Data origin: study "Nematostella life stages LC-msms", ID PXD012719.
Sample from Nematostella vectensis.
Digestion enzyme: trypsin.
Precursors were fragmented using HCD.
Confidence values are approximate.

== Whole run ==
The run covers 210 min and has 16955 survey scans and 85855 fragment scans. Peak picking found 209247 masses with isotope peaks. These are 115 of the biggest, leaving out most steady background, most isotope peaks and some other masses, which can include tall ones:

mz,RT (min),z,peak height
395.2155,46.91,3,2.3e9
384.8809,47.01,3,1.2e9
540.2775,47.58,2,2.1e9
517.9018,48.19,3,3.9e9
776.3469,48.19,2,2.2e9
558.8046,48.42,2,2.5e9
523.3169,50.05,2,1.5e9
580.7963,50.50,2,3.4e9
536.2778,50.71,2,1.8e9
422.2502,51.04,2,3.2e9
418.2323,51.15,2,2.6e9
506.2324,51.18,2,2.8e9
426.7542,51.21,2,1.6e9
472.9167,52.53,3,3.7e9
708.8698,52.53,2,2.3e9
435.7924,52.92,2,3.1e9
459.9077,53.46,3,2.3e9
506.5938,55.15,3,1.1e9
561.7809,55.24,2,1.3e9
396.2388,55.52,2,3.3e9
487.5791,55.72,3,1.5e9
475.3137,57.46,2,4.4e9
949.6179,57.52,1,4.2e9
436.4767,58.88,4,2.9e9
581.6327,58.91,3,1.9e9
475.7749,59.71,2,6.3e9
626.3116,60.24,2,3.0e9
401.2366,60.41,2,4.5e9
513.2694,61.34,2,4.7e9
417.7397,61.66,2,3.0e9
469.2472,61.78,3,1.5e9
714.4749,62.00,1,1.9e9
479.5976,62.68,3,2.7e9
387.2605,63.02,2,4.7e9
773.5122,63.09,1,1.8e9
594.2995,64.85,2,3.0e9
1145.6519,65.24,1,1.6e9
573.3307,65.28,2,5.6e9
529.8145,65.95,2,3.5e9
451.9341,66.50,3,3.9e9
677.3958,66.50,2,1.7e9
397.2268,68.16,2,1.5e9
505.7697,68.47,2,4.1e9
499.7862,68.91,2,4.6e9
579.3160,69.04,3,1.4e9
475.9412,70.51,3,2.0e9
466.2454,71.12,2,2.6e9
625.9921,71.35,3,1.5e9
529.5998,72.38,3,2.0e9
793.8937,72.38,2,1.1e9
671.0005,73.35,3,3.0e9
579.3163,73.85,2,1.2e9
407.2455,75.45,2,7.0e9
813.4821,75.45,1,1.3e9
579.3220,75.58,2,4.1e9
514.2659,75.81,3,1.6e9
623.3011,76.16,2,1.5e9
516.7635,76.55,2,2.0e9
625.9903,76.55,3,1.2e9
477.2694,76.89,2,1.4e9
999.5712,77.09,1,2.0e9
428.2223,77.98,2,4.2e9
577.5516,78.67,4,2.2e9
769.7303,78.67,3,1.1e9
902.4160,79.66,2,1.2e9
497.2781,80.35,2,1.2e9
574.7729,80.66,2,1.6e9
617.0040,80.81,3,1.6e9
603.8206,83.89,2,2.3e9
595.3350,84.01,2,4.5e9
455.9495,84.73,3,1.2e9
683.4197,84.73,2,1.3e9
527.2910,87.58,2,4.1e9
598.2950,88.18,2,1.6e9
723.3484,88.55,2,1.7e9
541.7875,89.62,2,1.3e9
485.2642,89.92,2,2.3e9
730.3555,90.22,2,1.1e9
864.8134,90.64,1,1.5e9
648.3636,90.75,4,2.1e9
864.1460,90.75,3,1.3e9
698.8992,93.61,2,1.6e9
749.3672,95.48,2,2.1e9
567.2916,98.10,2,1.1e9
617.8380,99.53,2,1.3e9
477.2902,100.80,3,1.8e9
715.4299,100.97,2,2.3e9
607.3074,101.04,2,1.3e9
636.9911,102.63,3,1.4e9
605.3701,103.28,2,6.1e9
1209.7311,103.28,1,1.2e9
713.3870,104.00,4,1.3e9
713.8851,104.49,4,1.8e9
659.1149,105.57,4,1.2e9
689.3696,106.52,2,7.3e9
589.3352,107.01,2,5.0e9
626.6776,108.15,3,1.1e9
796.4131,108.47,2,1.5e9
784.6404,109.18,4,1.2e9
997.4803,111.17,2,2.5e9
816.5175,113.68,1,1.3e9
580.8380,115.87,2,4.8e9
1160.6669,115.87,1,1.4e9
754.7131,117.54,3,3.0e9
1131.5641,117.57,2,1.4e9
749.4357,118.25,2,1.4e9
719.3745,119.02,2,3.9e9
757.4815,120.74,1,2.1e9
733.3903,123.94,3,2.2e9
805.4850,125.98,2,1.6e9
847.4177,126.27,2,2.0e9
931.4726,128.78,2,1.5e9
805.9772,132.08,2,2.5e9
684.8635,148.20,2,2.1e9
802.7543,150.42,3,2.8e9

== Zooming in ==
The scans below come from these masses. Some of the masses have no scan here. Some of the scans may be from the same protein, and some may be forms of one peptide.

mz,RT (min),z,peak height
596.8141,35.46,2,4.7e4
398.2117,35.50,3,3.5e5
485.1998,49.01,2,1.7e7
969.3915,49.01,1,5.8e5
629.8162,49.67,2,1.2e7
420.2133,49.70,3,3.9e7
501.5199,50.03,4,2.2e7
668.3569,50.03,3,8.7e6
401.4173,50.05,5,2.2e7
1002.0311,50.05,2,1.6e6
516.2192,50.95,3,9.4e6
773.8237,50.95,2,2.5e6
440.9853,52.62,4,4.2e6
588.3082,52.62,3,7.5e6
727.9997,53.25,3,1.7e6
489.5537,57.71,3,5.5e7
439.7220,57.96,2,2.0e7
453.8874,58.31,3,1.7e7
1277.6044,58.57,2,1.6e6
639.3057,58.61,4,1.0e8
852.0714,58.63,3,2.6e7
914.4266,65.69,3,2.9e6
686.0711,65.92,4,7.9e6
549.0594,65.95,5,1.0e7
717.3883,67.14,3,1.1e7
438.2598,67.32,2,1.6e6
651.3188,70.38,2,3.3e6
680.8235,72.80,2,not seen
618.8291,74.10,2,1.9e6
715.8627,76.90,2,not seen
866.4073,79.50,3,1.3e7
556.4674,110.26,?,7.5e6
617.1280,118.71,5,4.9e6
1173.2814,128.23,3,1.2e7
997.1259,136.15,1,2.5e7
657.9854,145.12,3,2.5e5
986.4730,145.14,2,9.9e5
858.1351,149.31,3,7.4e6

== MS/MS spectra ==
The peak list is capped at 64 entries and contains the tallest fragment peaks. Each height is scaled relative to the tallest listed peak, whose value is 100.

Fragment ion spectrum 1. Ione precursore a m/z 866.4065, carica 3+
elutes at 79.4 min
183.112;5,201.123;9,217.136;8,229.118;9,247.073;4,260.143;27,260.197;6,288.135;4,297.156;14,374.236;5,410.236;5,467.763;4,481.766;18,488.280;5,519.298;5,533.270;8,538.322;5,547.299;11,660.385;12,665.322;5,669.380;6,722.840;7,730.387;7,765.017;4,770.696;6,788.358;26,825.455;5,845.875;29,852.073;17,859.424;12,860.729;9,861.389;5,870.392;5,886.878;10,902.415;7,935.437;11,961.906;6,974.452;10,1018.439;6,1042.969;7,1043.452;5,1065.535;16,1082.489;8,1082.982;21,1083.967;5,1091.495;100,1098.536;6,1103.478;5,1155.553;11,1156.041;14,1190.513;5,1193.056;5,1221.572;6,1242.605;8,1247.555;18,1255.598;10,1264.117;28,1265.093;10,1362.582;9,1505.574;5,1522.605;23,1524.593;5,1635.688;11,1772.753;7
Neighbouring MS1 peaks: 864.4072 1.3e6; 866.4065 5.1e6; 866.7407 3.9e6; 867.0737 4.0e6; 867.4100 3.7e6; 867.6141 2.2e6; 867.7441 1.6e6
Peptide: [+43.0058]-LMKPAQIHIC[+57.0215]DGSEDENQNNIK (fair, 80%)
Marked peaks:
  260.143 a2
  260.197 y2
  288.135 b2
  297.156 int PAQ
  374.236 y3
  481.766 b8++
  488.280 y4
  547.299 int PAQIH
  660.385 int PAQIHI
  730.387 y6
  770.696 y20+++
  825.455 b7
  859.424 y7
  860.729 precursor-NH3+++
  861.389 b15-NH3++
  886.878 y15++
  974.452 y8
  1042.969 y18++
  1082.489 y19-H2O++
  1082.982 y19-NH3++
  1091.495 y19++
  1103.478 y9
  1155.553 y20++
  1190.513 y10
  1247.555 y11
  1362.582 y12
  1505.574 y13-NH3
  1522.605 y13
  1635.688 y14
  1772.753 y15

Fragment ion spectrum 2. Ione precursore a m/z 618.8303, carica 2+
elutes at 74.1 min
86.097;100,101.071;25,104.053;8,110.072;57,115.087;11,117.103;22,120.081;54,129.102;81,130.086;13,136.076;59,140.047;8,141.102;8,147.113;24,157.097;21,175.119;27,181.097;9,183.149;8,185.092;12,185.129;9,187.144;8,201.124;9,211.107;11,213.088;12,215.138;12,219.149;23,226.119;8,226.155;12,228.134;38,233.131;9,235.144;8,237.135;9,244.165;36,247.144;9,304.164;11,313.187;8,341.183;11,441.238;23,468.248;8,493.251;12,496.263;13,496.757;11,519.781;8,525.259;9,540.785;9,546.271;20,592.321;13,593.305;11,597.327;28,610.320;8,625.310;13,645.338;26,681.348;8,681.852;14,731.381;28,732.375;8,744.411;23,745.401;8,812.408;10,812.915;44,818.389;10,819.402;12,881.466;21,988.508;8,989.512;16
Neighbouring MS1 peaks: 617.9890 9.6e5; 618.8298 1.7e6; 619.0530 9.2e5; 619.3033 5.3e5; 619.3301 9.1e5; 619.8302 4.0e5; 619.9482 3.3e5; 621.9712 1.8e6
Peptide: [+43.0058]-LAQHVVGMNPK (good, 90%)
Marked peaks:
  86.097 L/I immonium
  101.071 Q immonium
  104.053 M immonium
  110.072 H immonium
  129.102 a1
  130.086 y1-NH3
  147.113 y1
  157.097 b1
  226.155 y2-H2O
  228.134 b2
  237.135 int HV
  244.165 y2
  341.183 y3-NH3
  441.238 y8++
  493.251 b4
  496.757 y9-NH3++
  540.785 y10++
  546.271 y5
  592.321 b5
  610.320 precursor-NH3++
  645.338 y6
  731.381 b7-NH3
  744.411 y7
  881.466 y8

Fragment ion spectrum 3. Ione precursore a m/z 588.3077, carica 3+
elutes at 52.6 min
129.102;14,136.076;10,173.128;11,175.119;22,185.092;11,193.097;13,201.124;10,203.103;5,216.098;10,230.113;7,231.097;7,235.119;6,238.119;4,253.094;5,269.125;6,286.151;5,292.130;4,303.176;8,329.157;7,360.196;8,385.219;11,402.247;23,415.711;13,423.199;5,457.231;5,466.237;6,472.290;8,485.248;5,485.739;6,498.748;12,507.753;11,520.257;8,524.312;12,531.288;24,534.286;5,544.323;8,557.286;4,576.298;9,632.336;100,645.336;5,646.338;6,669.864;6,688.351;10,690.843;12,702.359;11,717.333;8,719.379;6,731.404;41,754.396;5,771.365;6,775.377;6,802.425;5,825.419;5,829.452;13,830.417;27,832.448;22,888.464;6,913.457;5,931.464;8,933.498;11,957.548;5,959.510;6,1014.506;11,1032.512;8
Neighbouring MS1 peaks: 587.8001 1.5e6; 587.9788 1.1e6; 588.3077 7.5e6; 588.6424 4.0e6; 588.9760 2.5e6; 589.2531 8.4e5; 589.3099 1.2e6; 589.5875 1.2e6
Peptide: HDAVPHFKGEVGQLAR isolated at M+2 (fair, 80%)
Marked peaks:
  175.119 y1
  253.094 b2
  329.157 b6++
  423.199 b4
  520.257 b5
  544.323 y5
  669.864 y12++
  829.452 y8
  957.548 y9

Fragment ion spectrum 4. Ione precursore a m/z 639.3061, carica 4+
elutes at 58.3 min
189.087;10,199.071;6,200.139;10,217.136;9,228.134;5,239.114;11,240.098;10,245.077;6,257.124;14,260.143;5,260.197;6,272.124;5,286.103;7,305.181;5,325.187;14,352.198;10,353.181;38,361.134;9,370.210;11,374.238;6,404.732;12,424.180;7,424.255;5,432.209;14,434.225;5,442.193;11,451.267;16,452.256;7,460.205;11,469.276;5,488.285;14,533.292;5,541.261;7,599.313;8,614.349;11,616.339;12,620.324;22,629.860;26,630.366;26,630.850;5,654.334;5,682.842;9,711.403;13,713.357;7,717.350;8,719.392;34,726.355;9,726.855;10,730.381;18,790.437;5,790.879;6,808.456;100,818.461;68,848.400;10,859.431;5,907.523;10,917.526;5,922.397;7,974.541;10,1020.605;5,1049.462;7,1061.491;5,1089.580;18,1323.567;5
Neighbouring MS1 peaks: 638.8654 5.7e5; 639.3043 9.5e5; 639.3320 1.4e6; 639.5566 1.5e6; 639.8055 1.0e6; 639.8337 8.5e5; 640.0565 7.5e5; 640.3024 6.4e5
Peptide: LMKPAQIHIC[+57.0215]DGSEDENQNNIK (good, 90%)
Marked peaks:
  217.136 a2
  260.197 y2
  374.238 y3
  488.285 y4
  599.313 y5-NH3
  616.339 y5
  654.334 b11++
  682.842 b12++
  713.357 y6-NH3
  717.350 b13-H2O++
  726.355 b13++
  726.855 b13++ isotope
  730.381 y6
  790.879 b14++
  848.400 b15++
  859.431 y7

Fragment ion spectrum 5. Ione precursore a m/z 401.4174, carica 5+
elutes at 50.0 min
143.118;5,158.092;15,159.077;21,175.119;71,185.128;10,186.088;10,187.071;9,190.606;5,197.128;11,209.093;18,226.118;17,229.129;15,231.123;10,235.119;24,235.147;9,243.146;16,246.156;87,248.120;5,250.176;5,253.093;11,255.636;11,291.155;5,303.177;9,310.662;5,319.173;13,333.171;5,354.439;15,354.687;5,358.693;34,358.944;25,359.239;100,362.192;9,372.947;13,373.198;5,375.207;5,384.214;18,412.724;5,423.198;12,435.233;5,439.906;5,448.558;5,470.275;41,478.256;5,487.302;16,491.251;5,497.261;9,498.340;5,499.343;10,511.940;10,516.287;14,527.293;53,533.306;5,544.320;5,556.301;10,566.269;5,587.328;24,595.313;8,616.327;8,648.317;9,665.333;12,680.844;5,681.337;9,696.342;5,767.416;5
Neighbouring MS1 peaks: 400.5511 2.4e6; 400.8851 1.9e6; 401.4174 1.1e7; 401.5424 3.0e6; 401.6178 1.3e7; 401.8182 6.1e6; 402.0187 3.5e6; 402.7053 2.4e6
Peptide: NKHDAVPHFKGEVGQLAR (firm, 99%)
Marked peaks:
  158.092 y1-NH3
  159.077 int DA-CO
  175.119 y1
  185.128 int LA
  186.088 int GQ
  187.071 int DA
  190.606 b3++
  197.128 int VP
  226.118 b2-NH3
  229.129 y2-NH3
  235.119 int PH
  243.146 b2
  246.156 y2
  248.120 b4++
  253.093 int HD
  333.171 b6++
  359.239 y3
  362.192 b3-H2O
  423.198 int HDAV
  470.275 y4-NH3
  487.302 y4
  527.293 y5-NH3
  544.320 y5
  566.269 b5
  616.327 b11++
  648.317 b6-NH3
  665.333 b6
  680.844 b12++
  696.342 int PHFKGE

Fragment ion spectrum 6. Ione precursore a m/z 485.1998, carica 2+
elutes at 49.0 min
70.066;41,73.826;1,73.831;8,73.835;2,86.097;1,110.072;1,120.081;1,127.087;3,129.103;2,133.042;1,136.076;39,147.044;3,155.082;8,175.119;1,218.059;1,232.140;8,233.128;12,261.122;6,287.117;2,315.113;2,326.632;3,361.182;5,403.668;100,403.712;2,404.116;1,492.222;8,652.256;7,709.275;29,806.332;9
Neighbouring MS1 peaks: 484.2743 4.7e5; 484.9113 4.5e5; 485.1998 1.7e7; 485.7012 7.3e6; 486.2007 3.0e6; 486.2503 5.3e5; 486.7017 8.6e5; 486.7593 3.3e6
Peptide: YPGC[+57.0215]MEGR (firm, 99%)
Marked peaks:
  70.066 P immonium
  127.087 int PG-CO
  133.042 C(cam) immonium
  136.076 Y immonium
  155.082 int PG
  175.119 y1
  218.059 int GC[+57.0215]
  232.140 y2
  233.128 a2
  261.122 b2
  315.113 int PGC[+57.0215]
  326.632 y5++
  361.182 y3
  403.668 y7++
  492.222 y4
  652.256 y5
  709.275 y6
  806.332 y7

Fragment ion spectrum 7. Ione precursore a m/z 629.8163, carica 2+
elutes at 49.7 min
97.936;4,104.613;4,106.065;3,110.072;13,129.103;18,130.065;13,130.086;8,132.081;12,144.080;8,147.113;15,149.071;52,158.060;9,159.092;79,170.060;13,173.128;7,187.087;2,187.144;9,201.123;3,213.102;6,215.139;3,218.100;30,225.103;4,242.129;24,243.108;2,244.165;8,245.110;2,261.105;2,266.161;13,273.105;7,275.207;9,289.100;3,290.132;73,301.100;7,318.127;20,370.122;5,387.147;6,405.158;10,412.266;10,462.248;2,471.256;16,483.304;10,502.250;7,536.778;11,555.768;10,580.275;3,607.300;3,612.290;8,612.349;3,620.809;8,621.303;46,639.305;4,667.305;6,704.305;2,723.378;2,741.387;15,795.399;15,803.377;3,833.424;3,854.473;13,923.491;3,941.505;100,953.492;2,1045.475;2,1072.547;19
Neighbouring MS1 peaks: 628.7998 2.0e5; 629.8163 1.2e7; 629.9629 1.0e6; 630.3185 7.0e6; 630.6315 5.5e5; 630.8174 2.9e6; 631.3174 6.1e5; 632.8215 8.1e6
Peptide: WMSLEEAHKK (firm, 99%)
Marked peaks:
  110.072 H immonium
  129.103 y1-H2O
  130.086 y1-NH3
  147.113 y1
  159.092 W immonium
  173.128 int SL-CO
  201.123 int SL
  266.161 int HK
  275.207 y2
  290.132 a2
  318.127 b2
  387.147 b3-H2O
  405.158 b3
  412.266 y3
  462.248 y8-H2O++
  471.256 y8++
  483.304 y4
  536.778 y9++
  612.349 y5
  620.809 precursor-H2O++
  621.303 precursor-NH3++
  723.378 y6-H2O
  741.387 y6
  854.473 y7
  923.491 y8-H2O
  941.505 y8
  1072.547 y9

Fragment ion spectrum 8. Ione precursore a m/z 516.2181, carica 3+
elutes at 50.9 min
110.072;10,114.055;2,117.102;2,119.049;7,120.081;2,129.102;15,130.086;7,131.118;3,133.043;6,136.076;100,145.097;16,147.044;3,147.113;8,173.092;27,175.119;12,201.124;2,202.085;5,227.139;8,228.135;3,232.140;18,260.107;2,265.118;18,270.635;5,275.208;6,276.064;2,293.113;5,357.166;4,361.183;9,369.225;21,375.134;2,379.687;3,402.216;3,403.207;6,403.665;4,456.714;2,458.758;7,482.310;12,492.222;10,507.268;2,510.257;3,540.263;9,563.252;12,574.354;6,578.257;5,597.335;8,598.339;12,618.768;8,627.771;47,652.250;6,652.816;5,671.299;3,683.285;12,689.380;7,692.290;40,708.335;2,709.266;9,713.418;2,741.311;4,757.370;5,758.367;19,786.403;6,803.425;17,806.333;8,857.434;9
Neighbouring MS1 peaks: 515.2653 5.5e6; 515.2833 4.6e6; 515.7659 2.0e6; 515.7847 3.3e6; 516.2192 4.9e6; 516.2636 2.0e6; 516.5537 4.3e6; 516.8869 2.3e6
Relative to scan 6, this peptide measures about 577.25 Da heavier. Recurring here: that scan's y1, y2, y3, y4, y5, y6, y7 and y7++.
Peptide: YEERYPGC[+57.0215]MEGR (firm, 99%)
Marked peaks:
  133.043 C(cam) immonium
  136.076 Y immonium
  175.119 y1
  232.140 y2
  265.118 a2
  293.113 b2
  361.183 y3
  403.665 y7++
  492.222 y4
  563.252 y9++
  578.257 b4
  618.768 y10-H2O++
  627.771 y10++
  652.250 y5
  683.285 y11-H2O++
  692.290 y11++
  709.266 y6
  741.311 b5
  806.333 y7

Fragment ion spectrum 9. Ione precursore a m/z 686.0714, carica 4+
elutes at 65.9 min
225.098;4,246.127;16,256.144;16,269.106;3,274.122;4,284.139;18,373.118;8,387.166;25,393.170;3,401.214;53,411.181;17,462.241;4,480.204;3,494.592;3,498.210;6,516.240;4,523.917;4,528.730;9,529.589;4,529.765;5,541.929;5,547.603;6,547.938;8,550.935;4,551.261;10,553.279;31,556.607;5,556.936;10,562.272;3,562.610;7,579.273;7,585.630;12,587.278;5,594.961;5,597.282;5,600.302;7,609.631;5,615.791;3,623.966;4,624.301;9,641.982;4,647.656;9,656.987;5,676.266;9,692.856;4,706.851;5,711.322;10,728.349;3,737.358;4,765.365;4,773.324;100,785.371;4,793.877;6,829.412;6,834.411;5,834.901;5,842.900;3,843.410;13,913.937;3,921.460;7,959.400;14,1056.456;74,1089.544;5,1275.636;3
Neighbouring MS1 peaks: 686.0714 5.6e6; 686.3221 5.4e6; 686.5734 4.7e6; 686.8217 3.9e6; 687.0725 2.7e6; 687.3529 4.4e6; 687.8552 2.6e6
Peptide: C[+57.0215]LHSVGGPLHDGKNNVPWPC[+57.0215]DPER (firm, 99%)
Marked peaks:
  225.098 int HS
  246.127 a2
  256.144 int PW-CO
  274.122 b2
  284.139 int PW
  373.118 int PC[+57.0215]D
  387.166 y6++
  393.170 b3-H2O
  401.214 y3
  411.181 b3
  480.204 y7++
  498.210 b4
  516.240 y4
  528.730 y8++
  529.589 b15+++
  529.765 b10++
  562.610 b16+++
  579.273 b5-H2O
  587.278 b11++
  594.961 b17+++
  597.282 b5
  615.791 b12++
  656.987 b18+++
  676.266 y5
  711.322 b7
  728.349 b14-NH3++
  773.324 y6
  785.371 b15-NH3++
  793.877 b15++
  834.411 b16-H2O++
  834.901 b16-NH3++
  843.410 b16++
  921.460 b9
  959.400 y7
  1056.456 y8

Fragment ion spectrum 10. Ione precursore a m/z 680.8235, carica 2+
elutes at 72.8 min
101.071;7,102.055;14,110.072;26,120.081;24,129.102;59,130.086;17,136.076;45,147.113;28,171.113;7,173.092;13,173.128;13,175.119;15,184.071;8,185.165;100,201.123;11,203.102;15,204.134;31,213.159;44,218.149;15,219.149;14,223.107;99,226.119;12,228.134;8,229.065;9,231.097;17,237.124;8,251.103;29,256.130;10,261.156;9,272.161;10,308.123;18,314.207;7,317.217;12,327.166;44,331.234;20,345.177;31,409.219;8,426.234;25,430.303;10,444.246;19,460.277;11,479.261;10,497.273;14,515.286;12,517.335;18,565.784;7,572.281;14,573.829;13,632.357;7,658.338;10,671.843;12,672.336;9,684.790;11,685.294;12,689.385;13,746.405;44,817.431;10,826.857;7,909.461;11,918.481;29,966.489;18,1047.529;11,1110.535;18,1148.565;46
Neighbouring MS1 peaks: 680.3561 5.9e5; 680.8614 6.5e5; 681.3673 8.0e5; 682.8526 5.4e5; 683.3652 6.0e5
Peptide: SYGSGYGGN[+0.9840]SLLGK (firm, 99%)
Marked peaks:
  129.102 y1-H2O
  130.086 y1-NH3
  136.076 Y immonium
  147.113 y1
  204.134 y2
  223.107 a2
  251.103 b2
  308.123 b3
  314.207 int SLL
  317.217 y3
  430.303 y4
  517.335 y5
  632.357 y6
  689.385 y7
  746.405 y8
  909.461 y9
  966.489 y10
  1110.535 y12

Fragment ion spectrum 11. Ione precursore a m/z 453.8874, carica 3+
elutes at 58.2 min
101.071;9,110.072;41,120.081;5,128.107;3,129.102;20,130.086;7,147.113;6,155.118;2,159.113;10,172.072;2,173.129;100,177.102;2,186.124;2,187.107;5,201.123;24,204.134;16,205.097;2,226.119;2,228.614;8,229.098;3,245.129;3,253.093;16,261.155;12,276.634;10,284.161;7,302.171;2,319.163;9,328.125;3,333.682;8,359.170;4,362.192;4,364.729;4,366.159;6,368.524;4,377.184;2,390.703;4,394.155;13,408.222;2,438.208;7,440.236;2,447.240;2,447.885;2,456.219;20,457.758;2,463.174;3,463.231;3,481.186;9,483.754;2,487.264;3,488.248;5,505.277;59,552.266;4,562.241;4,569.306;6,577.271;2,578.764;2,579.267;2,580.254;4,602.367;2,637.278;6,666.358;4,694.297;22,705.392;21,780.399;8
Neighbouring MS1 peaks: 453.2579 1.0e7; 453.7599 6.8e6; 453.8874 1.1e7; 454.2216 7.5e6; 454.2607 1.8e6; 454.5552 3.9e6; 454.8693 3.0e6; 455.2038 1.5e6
Peptide: C[+39.9949]LHSVGGPLHDGK (fair, 70%)
Marked peaks:
  110.072 H immonium
  129.102 y1-H2O
  130.086 y1-NH3
  147.113 y1
  186.124 y2-H2O
  187.107 y2-NH3
  204.134 y2
  228.614 y4++
  229.098 a2
  319.163 y3
  333.682 y6++
  362.192 y7++
  366.159 a3
  368.524 y11+++
  390.703 y8++
  394.155 b3
  438.208 y4-H2O
  440.236 y9++
  447.885 precursor-H2O+++
  456.219 y4
  463.174 b4-H2O
  463.231 int PLHD
  481.186 b4
  483.754 y10++
  562.241 b5-H2O
  569.306 y5
  578.764 b11++
  579.267 b11++ isotope
  580.254 b5
  637.278 b6
  666.358 y6
  694.297 b7
  780.399 y8

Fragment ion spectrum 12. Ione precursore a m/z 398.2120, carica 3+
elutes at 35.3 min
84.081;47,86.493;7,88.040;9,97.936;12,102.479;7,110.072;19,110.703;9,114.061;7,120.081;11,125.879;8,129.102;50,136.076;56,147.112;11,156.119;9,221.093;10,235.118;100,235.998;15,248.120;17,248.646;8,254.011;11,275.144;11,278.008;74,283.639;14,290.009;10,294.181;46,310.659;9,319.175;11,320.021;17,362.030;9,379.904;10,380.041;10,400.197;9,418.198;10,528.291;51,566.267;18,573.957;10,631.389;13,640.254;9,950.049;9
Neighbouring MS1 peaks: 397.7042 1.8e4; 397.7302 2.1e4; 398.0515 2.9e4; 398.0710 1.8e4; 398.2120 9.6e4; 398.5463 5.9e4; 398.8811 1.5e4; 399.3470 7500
Peptide: NKHDAVPHFK (firm, 99%)
Marked peaks:
  84.081 K-NH3 immonium
  88.040 D immonium
  110.072 H immonium
  120.081 F immonium
  129.102 y1-H2O
  147.112 y1
  248.120 b4++
  283.639 b5++
  294.181 y2
  528.291 y4
  566.267 b5

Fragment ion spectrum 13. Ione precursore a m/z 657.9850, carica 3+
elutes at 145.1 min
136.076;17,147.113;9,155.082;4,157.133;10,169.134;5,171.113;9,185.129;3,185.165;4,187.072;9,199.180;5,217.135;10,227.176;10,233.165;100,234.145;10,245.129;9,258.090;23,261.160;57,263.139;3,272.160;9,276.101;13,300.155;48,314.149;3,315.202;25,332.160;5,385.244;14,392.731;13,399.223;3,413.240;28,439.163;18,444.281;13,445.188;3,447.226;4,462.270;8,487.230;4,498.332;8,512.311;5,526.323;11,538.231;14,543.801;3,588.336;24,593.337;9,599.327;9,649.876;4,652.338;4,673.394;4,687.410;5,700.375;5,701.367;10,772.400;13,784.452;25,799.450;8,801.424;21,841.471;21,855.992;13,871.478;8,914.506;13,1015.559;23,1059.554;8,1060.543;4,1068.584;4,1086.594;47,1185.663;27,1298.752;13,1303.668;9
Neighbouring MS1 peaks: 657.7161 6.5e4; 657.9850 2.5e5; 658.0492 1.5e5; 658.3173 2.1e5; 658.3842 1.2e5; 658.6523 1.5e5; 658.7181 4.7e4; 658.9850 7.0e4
Peptide: [+43.0058]-TMYVMPFSMGPVGSPISK (good, 90%)
Marked peaks:
  136.076 Y immonium
  147.113 y1
  234.145 y2
  258.090 b2-H2O
  276.101 b2
  314.149 int PFS-H2O
  332.160 int PFS
  392.731 y8++
  439.163 b3
  444.281 y4
  538.231 b4
  588.336 y6
  652.338 y13++
  687.410 y7
  784.452 y8
  841.471 y9
  1059.554 y11
  1303.668 y13

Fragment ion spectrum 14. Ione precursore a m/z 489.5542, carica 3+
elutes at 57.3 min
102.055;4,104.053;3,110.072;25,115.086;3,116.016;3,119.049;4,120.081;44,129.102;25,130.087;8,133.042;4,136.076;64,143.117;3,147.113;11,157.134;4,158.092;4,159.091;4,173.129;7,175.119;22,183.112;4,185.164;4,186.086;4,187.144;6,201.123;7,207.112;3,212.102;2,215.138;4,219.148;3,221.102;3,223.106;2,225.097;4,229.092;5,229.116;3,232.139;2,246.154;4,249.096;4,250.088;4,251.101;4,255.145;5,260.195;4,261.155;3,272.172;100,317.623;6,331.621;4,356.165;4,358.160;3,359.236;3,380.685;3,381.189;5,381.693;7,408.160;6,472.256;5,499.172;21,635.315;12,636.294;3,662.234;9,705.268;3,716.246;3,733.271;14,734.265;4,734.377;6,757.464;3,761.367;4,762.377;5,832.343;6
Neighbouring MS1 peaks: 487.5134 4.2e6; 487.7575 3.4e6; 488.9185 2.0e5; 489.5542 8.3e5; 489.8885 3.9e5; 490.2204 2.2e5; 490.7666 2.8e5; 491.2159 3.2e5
Peptide: HSNC[+57.0215]YAVFTDPR (firm, 99%)
Marked peaks:
  110.072 H immonium
  120.081 F immonium
  133.042 C(cam) immonium
  136.076 Y immonium
  158.092 y1-NH3
  175.119 y1
  225.097 b2
  250.088 b4++
  255.145 y2-NH3
  272.172 y2
  331.621 b5++
  408.160 b7-NH3++
  499.172 b4
  635.315 y5
  662.234 b5
  716.246 b6-NH3
  733.271 b6
  734.377 y6
  832.343 b7

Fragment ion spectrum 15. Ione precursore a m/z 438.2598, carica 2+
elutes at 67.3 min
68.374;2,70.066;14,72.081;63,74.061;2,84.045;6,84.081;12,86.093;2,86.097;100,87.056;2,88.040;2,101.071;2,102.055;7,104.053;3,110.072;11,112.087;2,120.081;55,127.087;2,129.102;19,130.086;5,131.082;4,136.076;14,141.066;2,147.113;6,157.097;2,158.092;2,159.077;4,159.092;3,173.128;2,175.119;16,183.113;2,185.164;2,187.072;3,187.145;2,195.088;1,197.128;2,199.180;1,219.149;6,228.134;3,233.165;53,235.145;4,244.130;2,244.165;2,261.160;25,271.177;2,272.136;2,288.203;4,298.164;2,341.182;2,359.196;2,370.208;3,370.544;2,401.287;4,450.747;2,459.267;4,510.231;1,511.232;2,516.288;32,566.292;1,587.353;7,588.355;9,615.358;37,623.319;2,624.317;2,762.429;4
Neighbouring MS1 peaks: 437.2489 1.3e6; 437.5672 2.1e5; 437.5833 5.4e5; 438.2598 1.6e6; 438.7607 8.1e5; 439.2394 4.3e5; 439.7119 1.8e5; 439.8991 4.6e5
Peptide: LFVGGLNR (firm, 99%)
Marked peaks:
  72.081 V immonium
  86.097 L/I immonium
  87.056 N immonium
  112.087 R-NH3 immonium
  120.081 F immonium
  129.102 int VG-CO
  157.097 int VG
  158.092 y1-NH3
  175.119 y1
  228.134 int LN
  233.165 a2
  261.160 b2
  272.136 y2-NH3
  459.267 y4
  516.288 y5
  587.353 b6
  615.358 y6
  762.429 y7

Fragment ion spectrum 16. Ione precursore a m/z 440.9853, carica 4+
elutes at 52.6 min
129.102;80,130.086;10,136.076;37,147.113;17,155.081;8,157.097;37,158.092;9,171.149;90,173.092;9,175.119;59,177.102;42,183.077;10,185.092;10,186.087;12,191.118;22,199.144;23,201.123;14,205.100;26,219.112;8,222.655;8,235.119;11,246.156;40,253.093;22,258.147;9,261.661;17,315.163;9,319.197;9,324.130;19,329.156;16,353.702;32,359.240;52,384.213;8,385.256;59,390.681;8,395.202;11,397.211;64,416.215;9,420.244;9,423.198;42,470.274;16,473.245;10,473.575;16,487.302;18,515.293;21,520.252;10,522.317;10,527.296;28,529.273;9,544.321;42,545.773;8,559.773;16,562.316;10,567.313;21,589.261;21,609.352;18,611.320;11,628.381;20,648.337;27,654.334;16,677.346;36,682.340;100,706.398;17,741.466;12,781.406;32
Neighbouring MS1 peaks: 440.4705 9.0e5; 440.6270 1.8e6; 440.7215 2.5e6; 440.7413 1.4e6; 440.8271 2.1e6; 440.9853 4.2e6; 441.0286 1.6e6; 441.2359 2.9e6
Against scan 5, this peptide measures about 242.14 Da lighter. Recurring here: scan 5's y1, y2, y3, y4 and y5. Shifted by that mass, divided by the ion's charge: scan 5's b5 to 324.130 (b3 here), b6 to 423.198 (b4 here), b12++ to 559.773 (b10++ here).
Peptide: HDAVPHFKGEVGQLAR (firm, 99%)
Marked peaks:
  158.092 y1-NH3
  175.119 y1
  246.156 y2
  253.093 b2
  324.130 b3
  329.156 b6++
  359.240 y3
  395.202 a4
  423.198 b4
  470.274 y4-NH3
  487.302 y4
  520.252 b5
  527.296 y5-NH3
  544.321 y5
  559.773 b10++

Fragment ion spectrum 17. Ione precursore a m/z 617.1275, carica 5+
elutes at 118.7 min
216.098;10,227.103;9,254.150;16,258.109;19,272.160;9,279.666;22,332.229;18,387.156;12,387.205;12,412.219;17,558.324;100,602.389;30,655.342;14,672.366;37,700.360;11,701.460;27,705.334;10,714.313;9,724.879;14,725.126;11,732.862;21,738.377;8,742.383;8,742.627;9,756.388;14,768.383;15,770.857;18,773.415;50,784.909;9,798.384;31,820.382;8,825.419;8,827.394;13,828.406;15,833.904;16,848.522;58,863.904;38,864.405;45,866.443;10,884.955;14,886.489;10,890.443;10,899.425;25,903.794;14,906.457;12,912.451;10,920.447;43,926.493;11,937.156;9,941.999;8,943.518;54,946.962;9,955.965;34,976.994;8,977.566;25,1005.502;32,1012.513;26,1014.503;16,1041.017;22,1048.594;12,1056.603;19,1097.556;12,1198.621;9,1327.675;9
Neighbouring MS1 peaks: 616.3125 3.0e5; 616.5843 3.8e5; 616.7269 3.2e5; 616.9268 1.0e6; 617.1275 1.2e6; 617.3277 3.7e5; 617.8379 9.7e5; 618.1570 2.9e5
Peptide: IASVIARDEGWLAEHMMILGLTNPEGKK isolated at M+2 (firm, 99%)
Marked peaks:
  216.098 int TN
  227.103 int PE
  254.150 b3-H2O
  272.160 b3
  279.666 y5++
  332.229 y3
  412.219 int PEGK
  558.324 y5
  655.342 y6-NH3
  672.366 y6
  756.388 b14++
  773.415 y7
  784.909 y14++
  884.955 y16++
  886.489 y8
  890.443 b16++
  903.794 y24+++
  926.493 y9-NH3
  943.518 y9
  946.962 b17-H2O++
  955.965 b17++
  1012.513 b18++
  1056.603 y10
  1097.556 b20++
  1198.621 b11

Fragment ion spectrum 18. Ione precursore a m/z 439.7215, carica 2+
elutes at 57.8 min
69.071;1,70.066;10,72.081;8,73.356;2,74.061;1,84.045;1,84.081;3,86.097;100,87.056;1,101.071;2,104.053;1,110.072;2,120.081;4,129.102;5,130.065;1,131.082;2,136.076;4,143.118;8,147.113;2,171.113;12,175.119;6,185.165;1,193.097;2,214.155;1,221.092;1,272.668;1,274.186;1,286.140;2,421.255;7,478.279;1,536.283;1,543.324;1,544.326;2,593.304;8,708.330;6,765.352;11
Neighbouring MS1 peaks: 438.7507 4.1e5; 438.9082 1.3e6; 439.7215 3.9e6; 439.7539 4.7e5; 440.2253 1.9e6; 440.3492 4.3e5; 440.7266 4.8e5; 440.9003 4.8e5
Peptide: LGDGDFVR (firm, 99%)
Marked peaks:
  72.081 V immonium
  86.097 L/I immonium
  120.081 F immonium
  143.118 a2
  171.113 b2
  175.119 y1
  274.186 y2
  286.140 b3
  421.255 y3
  536.283 y4
  593.304 y5
  708.330 y6
  765.352 y7

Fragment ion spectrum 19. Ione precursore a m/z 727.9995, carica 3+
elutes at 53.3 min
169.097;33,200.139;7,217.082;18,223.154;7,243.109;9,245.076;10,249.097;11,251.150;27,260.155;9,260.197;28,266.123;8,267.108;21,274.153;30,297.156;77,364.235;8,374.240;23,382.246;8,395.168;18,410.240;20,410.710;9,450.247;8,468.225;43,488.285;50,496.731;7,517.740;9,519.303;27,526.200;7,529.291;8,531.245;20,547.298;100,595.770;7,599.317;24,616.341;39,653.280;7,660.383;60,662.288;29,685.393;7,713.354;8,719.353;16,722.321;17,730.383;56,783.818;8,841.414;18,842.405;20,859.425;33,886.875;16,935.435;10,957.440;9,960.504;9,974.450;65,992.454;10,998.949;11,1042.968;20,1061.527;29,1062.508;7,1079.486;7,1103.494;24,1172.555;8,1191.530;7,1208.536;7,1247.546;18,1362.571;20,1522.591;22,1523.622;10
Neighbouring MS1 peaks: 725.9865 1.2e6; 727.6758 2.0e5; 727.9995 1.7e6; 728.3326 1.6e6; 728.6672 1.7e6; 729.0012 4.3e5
Against scan 4, the neutral mass is about 372.22 Da lighter. Shared peaks include that scan's y2, y3, y4, y5, y6 and y7. Shifted by that mass, divided by the ion's charge: that scan's b11++ to 468.225 (b8++ here), b12++ to 496.731 (b9++ here), b15++ to 662.288 (b12++ here).
Peptide: PAQIHIC[+57.0215]DGSEDENQNNIK (firm, 99%)
Marked peaks:
  169.097 b2
  217.082 int SE
  223.154 int IH-CO
  243.109 int NQ
  245.076 int ED
  251.150 int IH
  260.197 y2
  274.153 b5++
  297.156 b3
  364.235 int IHI
  374.240 y3
  382.246 a4
  410.240 b4
  410.710 b7++
  450.247 int AQIH
  468.225 b8++
  488.285 y4
  496.731 b9++
  519.303 a5
  529.291 b5-H2O
  531.245 b10-H2O++
  547.298 b5
  595.770 y10++
  599.317 y5-NH3
  616.341 y5
  653.280 b12-H2O++
  660.383 b6
  662.288 b12++
  713.354 y6-NH3
  722.321 precursor-NH3+++
  730.383 y6
  783.818 b14++
  841.414 y7-H2O
  842.405 y7-NH3
  859.425 y7
  886.875 y15++
  935.435 b8
  957.440 y8-NH3
  974.450 y8
  992.454 b9
  998.949 y17-NH3++
  1042.968 y18++
  1079.486 b10
  1103.494 y9
  1208.536 b11
  1247.546 y11
  1362.571 y12
  1522.591 y13

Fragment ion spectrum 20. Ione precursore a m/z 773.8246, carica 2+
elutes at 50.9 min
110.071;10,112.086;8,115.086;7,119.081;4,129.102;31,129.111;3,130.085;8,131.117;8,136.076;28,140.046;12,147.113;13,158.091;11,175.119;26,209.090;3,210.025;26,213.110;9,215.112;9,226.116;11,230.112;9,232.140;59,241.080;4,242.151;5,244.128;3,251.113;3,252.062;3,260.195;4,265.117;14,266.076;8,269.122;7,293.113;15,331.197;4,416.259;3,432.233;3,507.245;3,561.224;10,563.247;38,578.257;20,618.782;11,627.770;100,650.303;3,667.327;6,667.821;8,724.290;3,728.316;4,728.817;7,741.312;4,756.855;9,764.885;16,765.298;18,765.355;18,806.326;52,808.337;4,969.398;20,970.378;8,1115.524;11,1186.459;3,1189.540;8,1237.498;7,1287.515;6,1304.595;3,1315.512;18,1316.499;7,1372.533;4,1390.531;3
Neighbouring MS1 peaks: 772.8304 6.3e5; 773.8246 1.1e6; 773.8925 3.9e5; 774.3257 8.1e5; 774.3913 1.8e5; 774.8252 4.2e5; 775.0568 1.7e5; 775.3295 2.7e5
The same neutral mass as scan 8, in a different charge state and at about the same time. Shared peaks include that scan's b2, b4, b5, y1, y2, y7, y9++ and y10++.
Peptide: YEERYPGC[+57.0215]MEGR (firm, 99%)
Marked peaks:
  112.086 R-NH3 immonium
  136.076 Y immonium
  158.091 y1-NH3
  175.119 y1
  215.112 y2-NH3
  232.140 y2
  265.117 a2
  293.113 b2
  561.224 b4-NH3
  563.247 y9++
  578.257 b4
  627.770 y10++
  724.290 b5-NH3
  741.312 b5
  765.298 precursor-NH3++
  806.326 y7
  969.398 y8
  1186.459 b9
  1237.498 y10-NH3
  1287.515 a10
  1315.512 b10
  1372.533 b11

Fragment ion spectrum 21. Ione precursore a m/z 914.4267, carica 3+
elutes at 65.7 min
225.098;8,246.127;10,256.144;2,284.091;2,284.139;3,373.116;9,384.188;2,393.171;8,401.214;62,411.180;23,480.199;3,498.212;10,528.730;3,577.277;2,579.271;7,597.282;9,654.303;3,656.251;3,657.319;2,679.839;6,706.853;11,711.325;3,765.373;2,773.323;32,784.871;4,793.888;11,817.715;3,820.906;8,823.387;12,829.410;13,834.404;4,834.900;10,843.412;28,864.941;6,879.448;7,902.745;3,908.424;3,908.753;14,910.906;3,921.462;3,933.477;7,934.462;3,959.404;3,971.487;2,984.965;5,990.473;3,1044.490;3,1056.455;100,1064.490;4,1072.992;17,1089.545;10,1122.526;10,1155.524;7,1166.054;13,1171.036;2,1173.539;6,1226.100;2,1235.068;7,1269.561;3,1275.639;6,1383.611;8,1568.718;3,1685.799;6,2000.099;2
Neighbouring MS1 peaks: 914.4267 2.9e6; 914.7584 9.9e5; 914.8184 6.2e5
The same neutral mass as scan 9, in a different charge state and at about the same time. The peaks in common include scan 9's b15++, b16++, y3, y6, y7, y7++, y8 and y8++.
Peptide: C[+57.0215]LHSVGGPLHDGKNNVPWPC[+57.0215]DPER (firm, 99%)
Marked peaks:
  225.098 int HS
  246.127 a2
  256.144 int PW-CO
  284.139 int PW
  373.116 int PC[+57.0215]D
  384.188 y3-NH3
  393.171 b3-H2O
  401.214 y3
  411.180 b3
  480.199 y7++
  498.212 b4
  528.730 y8++
  579.271 b5-H2O
  597.282 b5
  654.303 b6
  656.251 int PWPC[+57.0215]D
  679.839 b13++
  711.325 b7
  773.323 y6
  784.871 y13++
  793.888 b15++
  823.387 y22+++
  834.404 b16-H2O++
  834.900 b16-NH3++
  843.412 b16++
  908.424 precursor-H2O+++
  908.753 precursor-NH3+++
  910.906 y15++
  921.462 b9
  959.404 y7
  984.965 b18++
  1044.490 y18++
  1056.455 y8
  1064.490 y19-NH3++
  1072.992 y19++
  1122.526 y20++
  1155.524 y9
  1166.054 y21++
  1171.036 b21++
  1173.539 b11
  1269.561 y10
  1383.611 y11
  1568.718 y13
  1685.799 b16

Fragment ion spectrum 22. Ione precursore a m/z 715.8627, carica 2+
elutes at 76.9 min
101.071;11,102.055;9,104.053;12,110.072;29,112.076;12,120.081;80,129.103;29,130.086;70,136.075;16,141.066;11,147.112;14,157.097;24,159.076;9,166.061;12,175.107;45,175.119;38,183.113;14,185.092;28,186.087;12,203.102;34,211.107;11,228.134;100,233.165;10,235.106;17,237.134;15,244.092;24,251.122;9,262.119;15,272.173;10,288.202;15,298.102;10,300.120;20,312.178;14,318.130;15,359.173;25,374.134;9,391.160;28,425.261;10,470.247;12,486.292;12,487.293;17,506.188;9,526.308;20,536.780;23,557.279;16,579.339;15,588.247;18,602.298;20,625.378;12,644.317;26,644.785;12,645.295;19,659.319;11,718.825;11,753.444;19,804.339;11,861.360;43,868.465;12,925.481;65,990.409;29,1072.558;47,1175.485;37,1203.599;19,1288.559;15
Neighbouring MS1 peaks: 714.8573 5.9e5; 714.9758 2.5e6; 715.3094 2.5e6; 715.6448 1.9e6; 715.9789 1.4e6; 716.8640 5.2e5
Peptide: LNMFGDQVTHLR (firm, 99%)
Marked peaks:
  101.071 Q immonium
  104.053 M immonium
  110.072 H immonium
  120.081 F immonium
  175.119 y1
  211.107 b2-NH3
  228.134 b2
  244.092 int DQ
  288.202 y2
  359.173 b3
  425.261 y3
  526.308 y4
  536.780 y9++
  602.298 y10++
  625.378 y5
  659.319 y11++
  753.444 y6
  868.465 y7
  925.481 y8
  1072.558 y9
  1203.599 y10

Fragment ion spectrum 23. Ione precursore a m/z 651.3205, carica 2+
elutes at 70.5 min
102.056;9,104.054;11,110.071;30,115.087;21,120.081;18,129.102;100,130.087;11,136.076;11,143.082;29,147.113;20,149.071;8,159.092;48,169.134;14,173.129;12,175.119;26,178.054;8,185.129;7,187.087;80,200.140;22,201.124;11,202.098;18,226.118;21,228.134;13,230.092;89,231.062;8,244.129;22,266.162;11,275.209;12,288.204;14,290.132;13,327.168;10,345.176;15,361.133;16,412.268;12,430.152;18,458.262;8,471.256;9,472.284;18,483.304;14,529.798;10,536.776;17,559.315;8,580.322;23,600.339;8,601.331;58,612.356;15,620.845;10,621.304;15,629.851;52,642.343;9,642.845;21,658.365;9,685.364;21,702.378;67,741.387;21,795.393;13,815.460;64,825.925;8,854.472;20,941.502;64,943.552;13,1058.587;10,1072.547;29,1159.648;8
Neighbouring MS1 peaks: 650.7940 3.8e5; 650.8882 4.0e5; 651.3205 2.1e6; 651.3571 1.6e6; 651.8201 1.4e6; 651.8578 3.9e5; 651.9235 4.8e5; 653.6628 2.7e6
Compared with scan 7, the neutral mass is about 43.01 Da heavier. The peaks in common include scan 7's y3, y4, y6, y7, y8, y8++, y9 and y9++. Shifted by that mass: that scan's b2 to 361.133.
Peptide: [+43.0058]-WMSLEEAHKK (good, 85%)
Marked peaks:
  102.056 E immonium
  104.054 M immonium
  110.071 H immonium
  129.102 y1-H2O
  130.087 y1-NH3
  147.113 y1
  159.092 W immonium
  202.098 a1
  230.092 b1
  275.209 y2
  361.133 b2
  412.268 y3
  430.152 b3-H2O
  471.256 y8++
  483.304 y4
  536.776 y9++
  741.387 y6
  854.472 y7
  941.502 y8
  1072.547 y9

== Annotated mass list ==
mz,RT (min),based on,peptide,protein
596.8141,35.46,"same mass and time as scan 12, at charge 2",NKHDAVPHFK,phosphoenolpyruvate carboxykinase (GTP) (A7S417)
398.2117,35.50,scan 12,NKHDAVPHFK,phosphoenolpyruvate carboxykinase (GTP) (A7S417)
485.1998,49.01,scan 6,YPGC[+57.0215]MEGR,phosphoenolpyruvate carboxykinase (GTP) (A7S417)
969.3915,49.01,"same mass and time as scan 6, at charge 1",YPGC[+57.0215]MEGR,phosphoenolpyruvate carboxykinase (GTP) (A7S417)
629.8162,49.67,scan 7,WMSLEEAHKK,phosphoenolpyruvate carboxykinase (GTP) (A7S417)
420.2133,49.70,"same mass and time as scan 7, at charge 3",WMSLEEAHKK,phosphoenolpyruvate carboxykinase (GTP) (A7S417)
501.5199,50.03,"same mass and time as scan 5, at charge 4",NKHDAVPHFKGEVGQLAR,phosphoenolpyruvate carboxykinase (GTP) (A7S417)
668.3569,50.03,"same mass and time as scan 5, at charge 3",NKHDAVPHFKGEVGQLAR,phosphoenolpyruvate carboxykinase (GTP) (A7S417)
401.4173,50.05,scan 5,NKHDAVPHFKGEVGQLAR,phosphoenolpyruvate carboxykinase (GTP) (A7S417)
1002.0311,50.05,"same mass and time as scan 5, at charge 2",NKHDAVPHFKGEVGQLAR,phosphoenolpyruvate carboxykinase (GTP) (A7S417)
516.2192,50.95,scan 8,YEERYPGC[+57.0215]MEGR,phosphoenolpyruvate carboxykinase (GTP) (A7S417)
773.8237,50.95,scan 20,YEERYPGC[+57.0215]MEGR,phosphoenolpyruvate carboxykinase (GTP) (A7S417)
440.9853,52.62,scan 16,HDAVPHFKGEVGQLAR,phosphoenolpyruvate carboxykinase (GTP) (A7S417)
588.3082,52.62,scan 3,HDAVPHFKGEVGQLAR isolated at M+2 (uncertain),"phosphoenolpyruvate carboxykinase (GTP) (A7S417), if the peptide is right"
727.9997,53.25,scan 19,PAQIHIC[+57.0215]DGSEDENQNNIK,phosphoenolpyruvate carboxykinase (GTP) (A7S417)
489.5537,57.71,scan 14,HSNC[+57.0215]YAVFTDPR,phosphoenolpyruvate carboxykinase (GTP) (A7S417)
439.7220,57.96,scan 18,LGDGDFVR,phosphoenolpyruvate carboxykinase (GTP) (A7S417)
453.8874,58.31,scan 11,C[+39.9949]LHSVGGPLHDGK (uncertain),"phosphoenolpyruvate carboxykinase (GTP) (A7S417), if the peptide is right"
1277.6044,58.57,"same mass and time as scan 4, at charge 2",LMKPAQIHIC[+57.0215]DGSEDENQNNIK,phosphoenolpyruvate carboxykinase (GTP) (A7S417)
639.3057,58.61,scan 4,LMKPAQIHIC[+57.0215]DGSEDENQNNIK,phosphoenolpyruvate carboxykinase (GTP) (A7S417)
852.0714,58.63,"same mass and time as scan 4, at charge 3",LMKPAQIHIC[+57.0215]DGSEDENQNNIK,phosphoenolpyruvate carboxykinase (GTP) (A7S417)
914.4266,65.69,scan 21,C[+57.0215]LHSVGGPLHDGKNNVPWPC[+57.0215]DPER,phosphoenolpyruvate carboxykinase (GTP) (A7S417)
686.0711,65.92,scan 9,C[+57.0215]LHSVGGPLHDGKNNVPWPC[+57.0215]DPER,phosphoenolpyruvate carboxykinase (GTP) (A7S417)
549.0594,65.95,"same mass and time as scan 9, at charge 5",C[+57.0215]LHSVGGPLHDGKNNVPWPC[+57.0215]DPER,phosphoenolpyruvate carboxykinase (GTP) (A7S417)
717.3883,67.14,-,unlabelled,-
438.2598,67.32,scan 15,LFVGGLNR,RRM domain-containing protein (A7SIF0)
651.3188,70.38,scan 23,[+43.0058]-WMSLEEAHKK,phosphoenolpyruvate carboxykinase (GTP) (A7S417)
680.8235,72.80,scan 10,SYGSGYGGN[+0.9840]SLLGK,phosphoenolpyruvate carboxykinase (GTP) (A7S417)
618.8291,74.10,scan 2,[+43.0058]-LAQHVVGMNPK,v1g215604
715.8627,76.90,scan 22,LNMFGDQVTHLR,v1g215604
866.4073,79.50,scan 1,[+43.0058]-LMKPAQIHIC[+57.0215]DGSEDENQNNIK (uncertain),"phosphoenolpyruvate carboxykinase (GTP) (A7S417), if the peptide is right"
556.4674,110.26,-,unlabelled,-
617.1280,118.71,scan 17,IASVIARDEGWLAEHMMILGLTNPEGKK isolated at M+2,phosphoenolpyruvate carboxykinase (GTP) (A7S417)
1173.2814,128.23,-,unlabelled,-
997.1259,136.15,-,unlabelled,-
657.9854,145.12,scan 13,[+43.0058]-TMYVMPFSMGPVGSPISK,phosphoenolpyruvate carboxykinase (GTP) (A7S417)
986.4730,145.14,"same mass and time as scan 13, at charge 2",[+43.0058]-TMYVMPFSMGPVGSPISK,phosphoenolpyruvate carboxykinase (GTP) (A7S417)
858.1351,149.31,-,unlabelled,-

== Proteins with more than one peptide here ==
- Scans 2 and 22: 2 peptides of Elongation factor Ts, mitochondrial (v1g215604, A7SPW6). These scans cover residues 118-129 and 228-238 of its 291 residues.
- Scans 4, 5, 6, 7, 8, 9, 10, 12, 13, 14, 16, 17, 18, 19, 20, 21 and 23: 14 peptides of phosphoenolpyruvate carboxykinase (GTP) (NEMVEDRAFT_v1g166171, A7S417). These scans cover residues 33-54, 68-79, 94-121, 123-152, 181-212, 226-239 and 246-273 of its 627 residues. Scans 1, 3 and 11 may belong here too.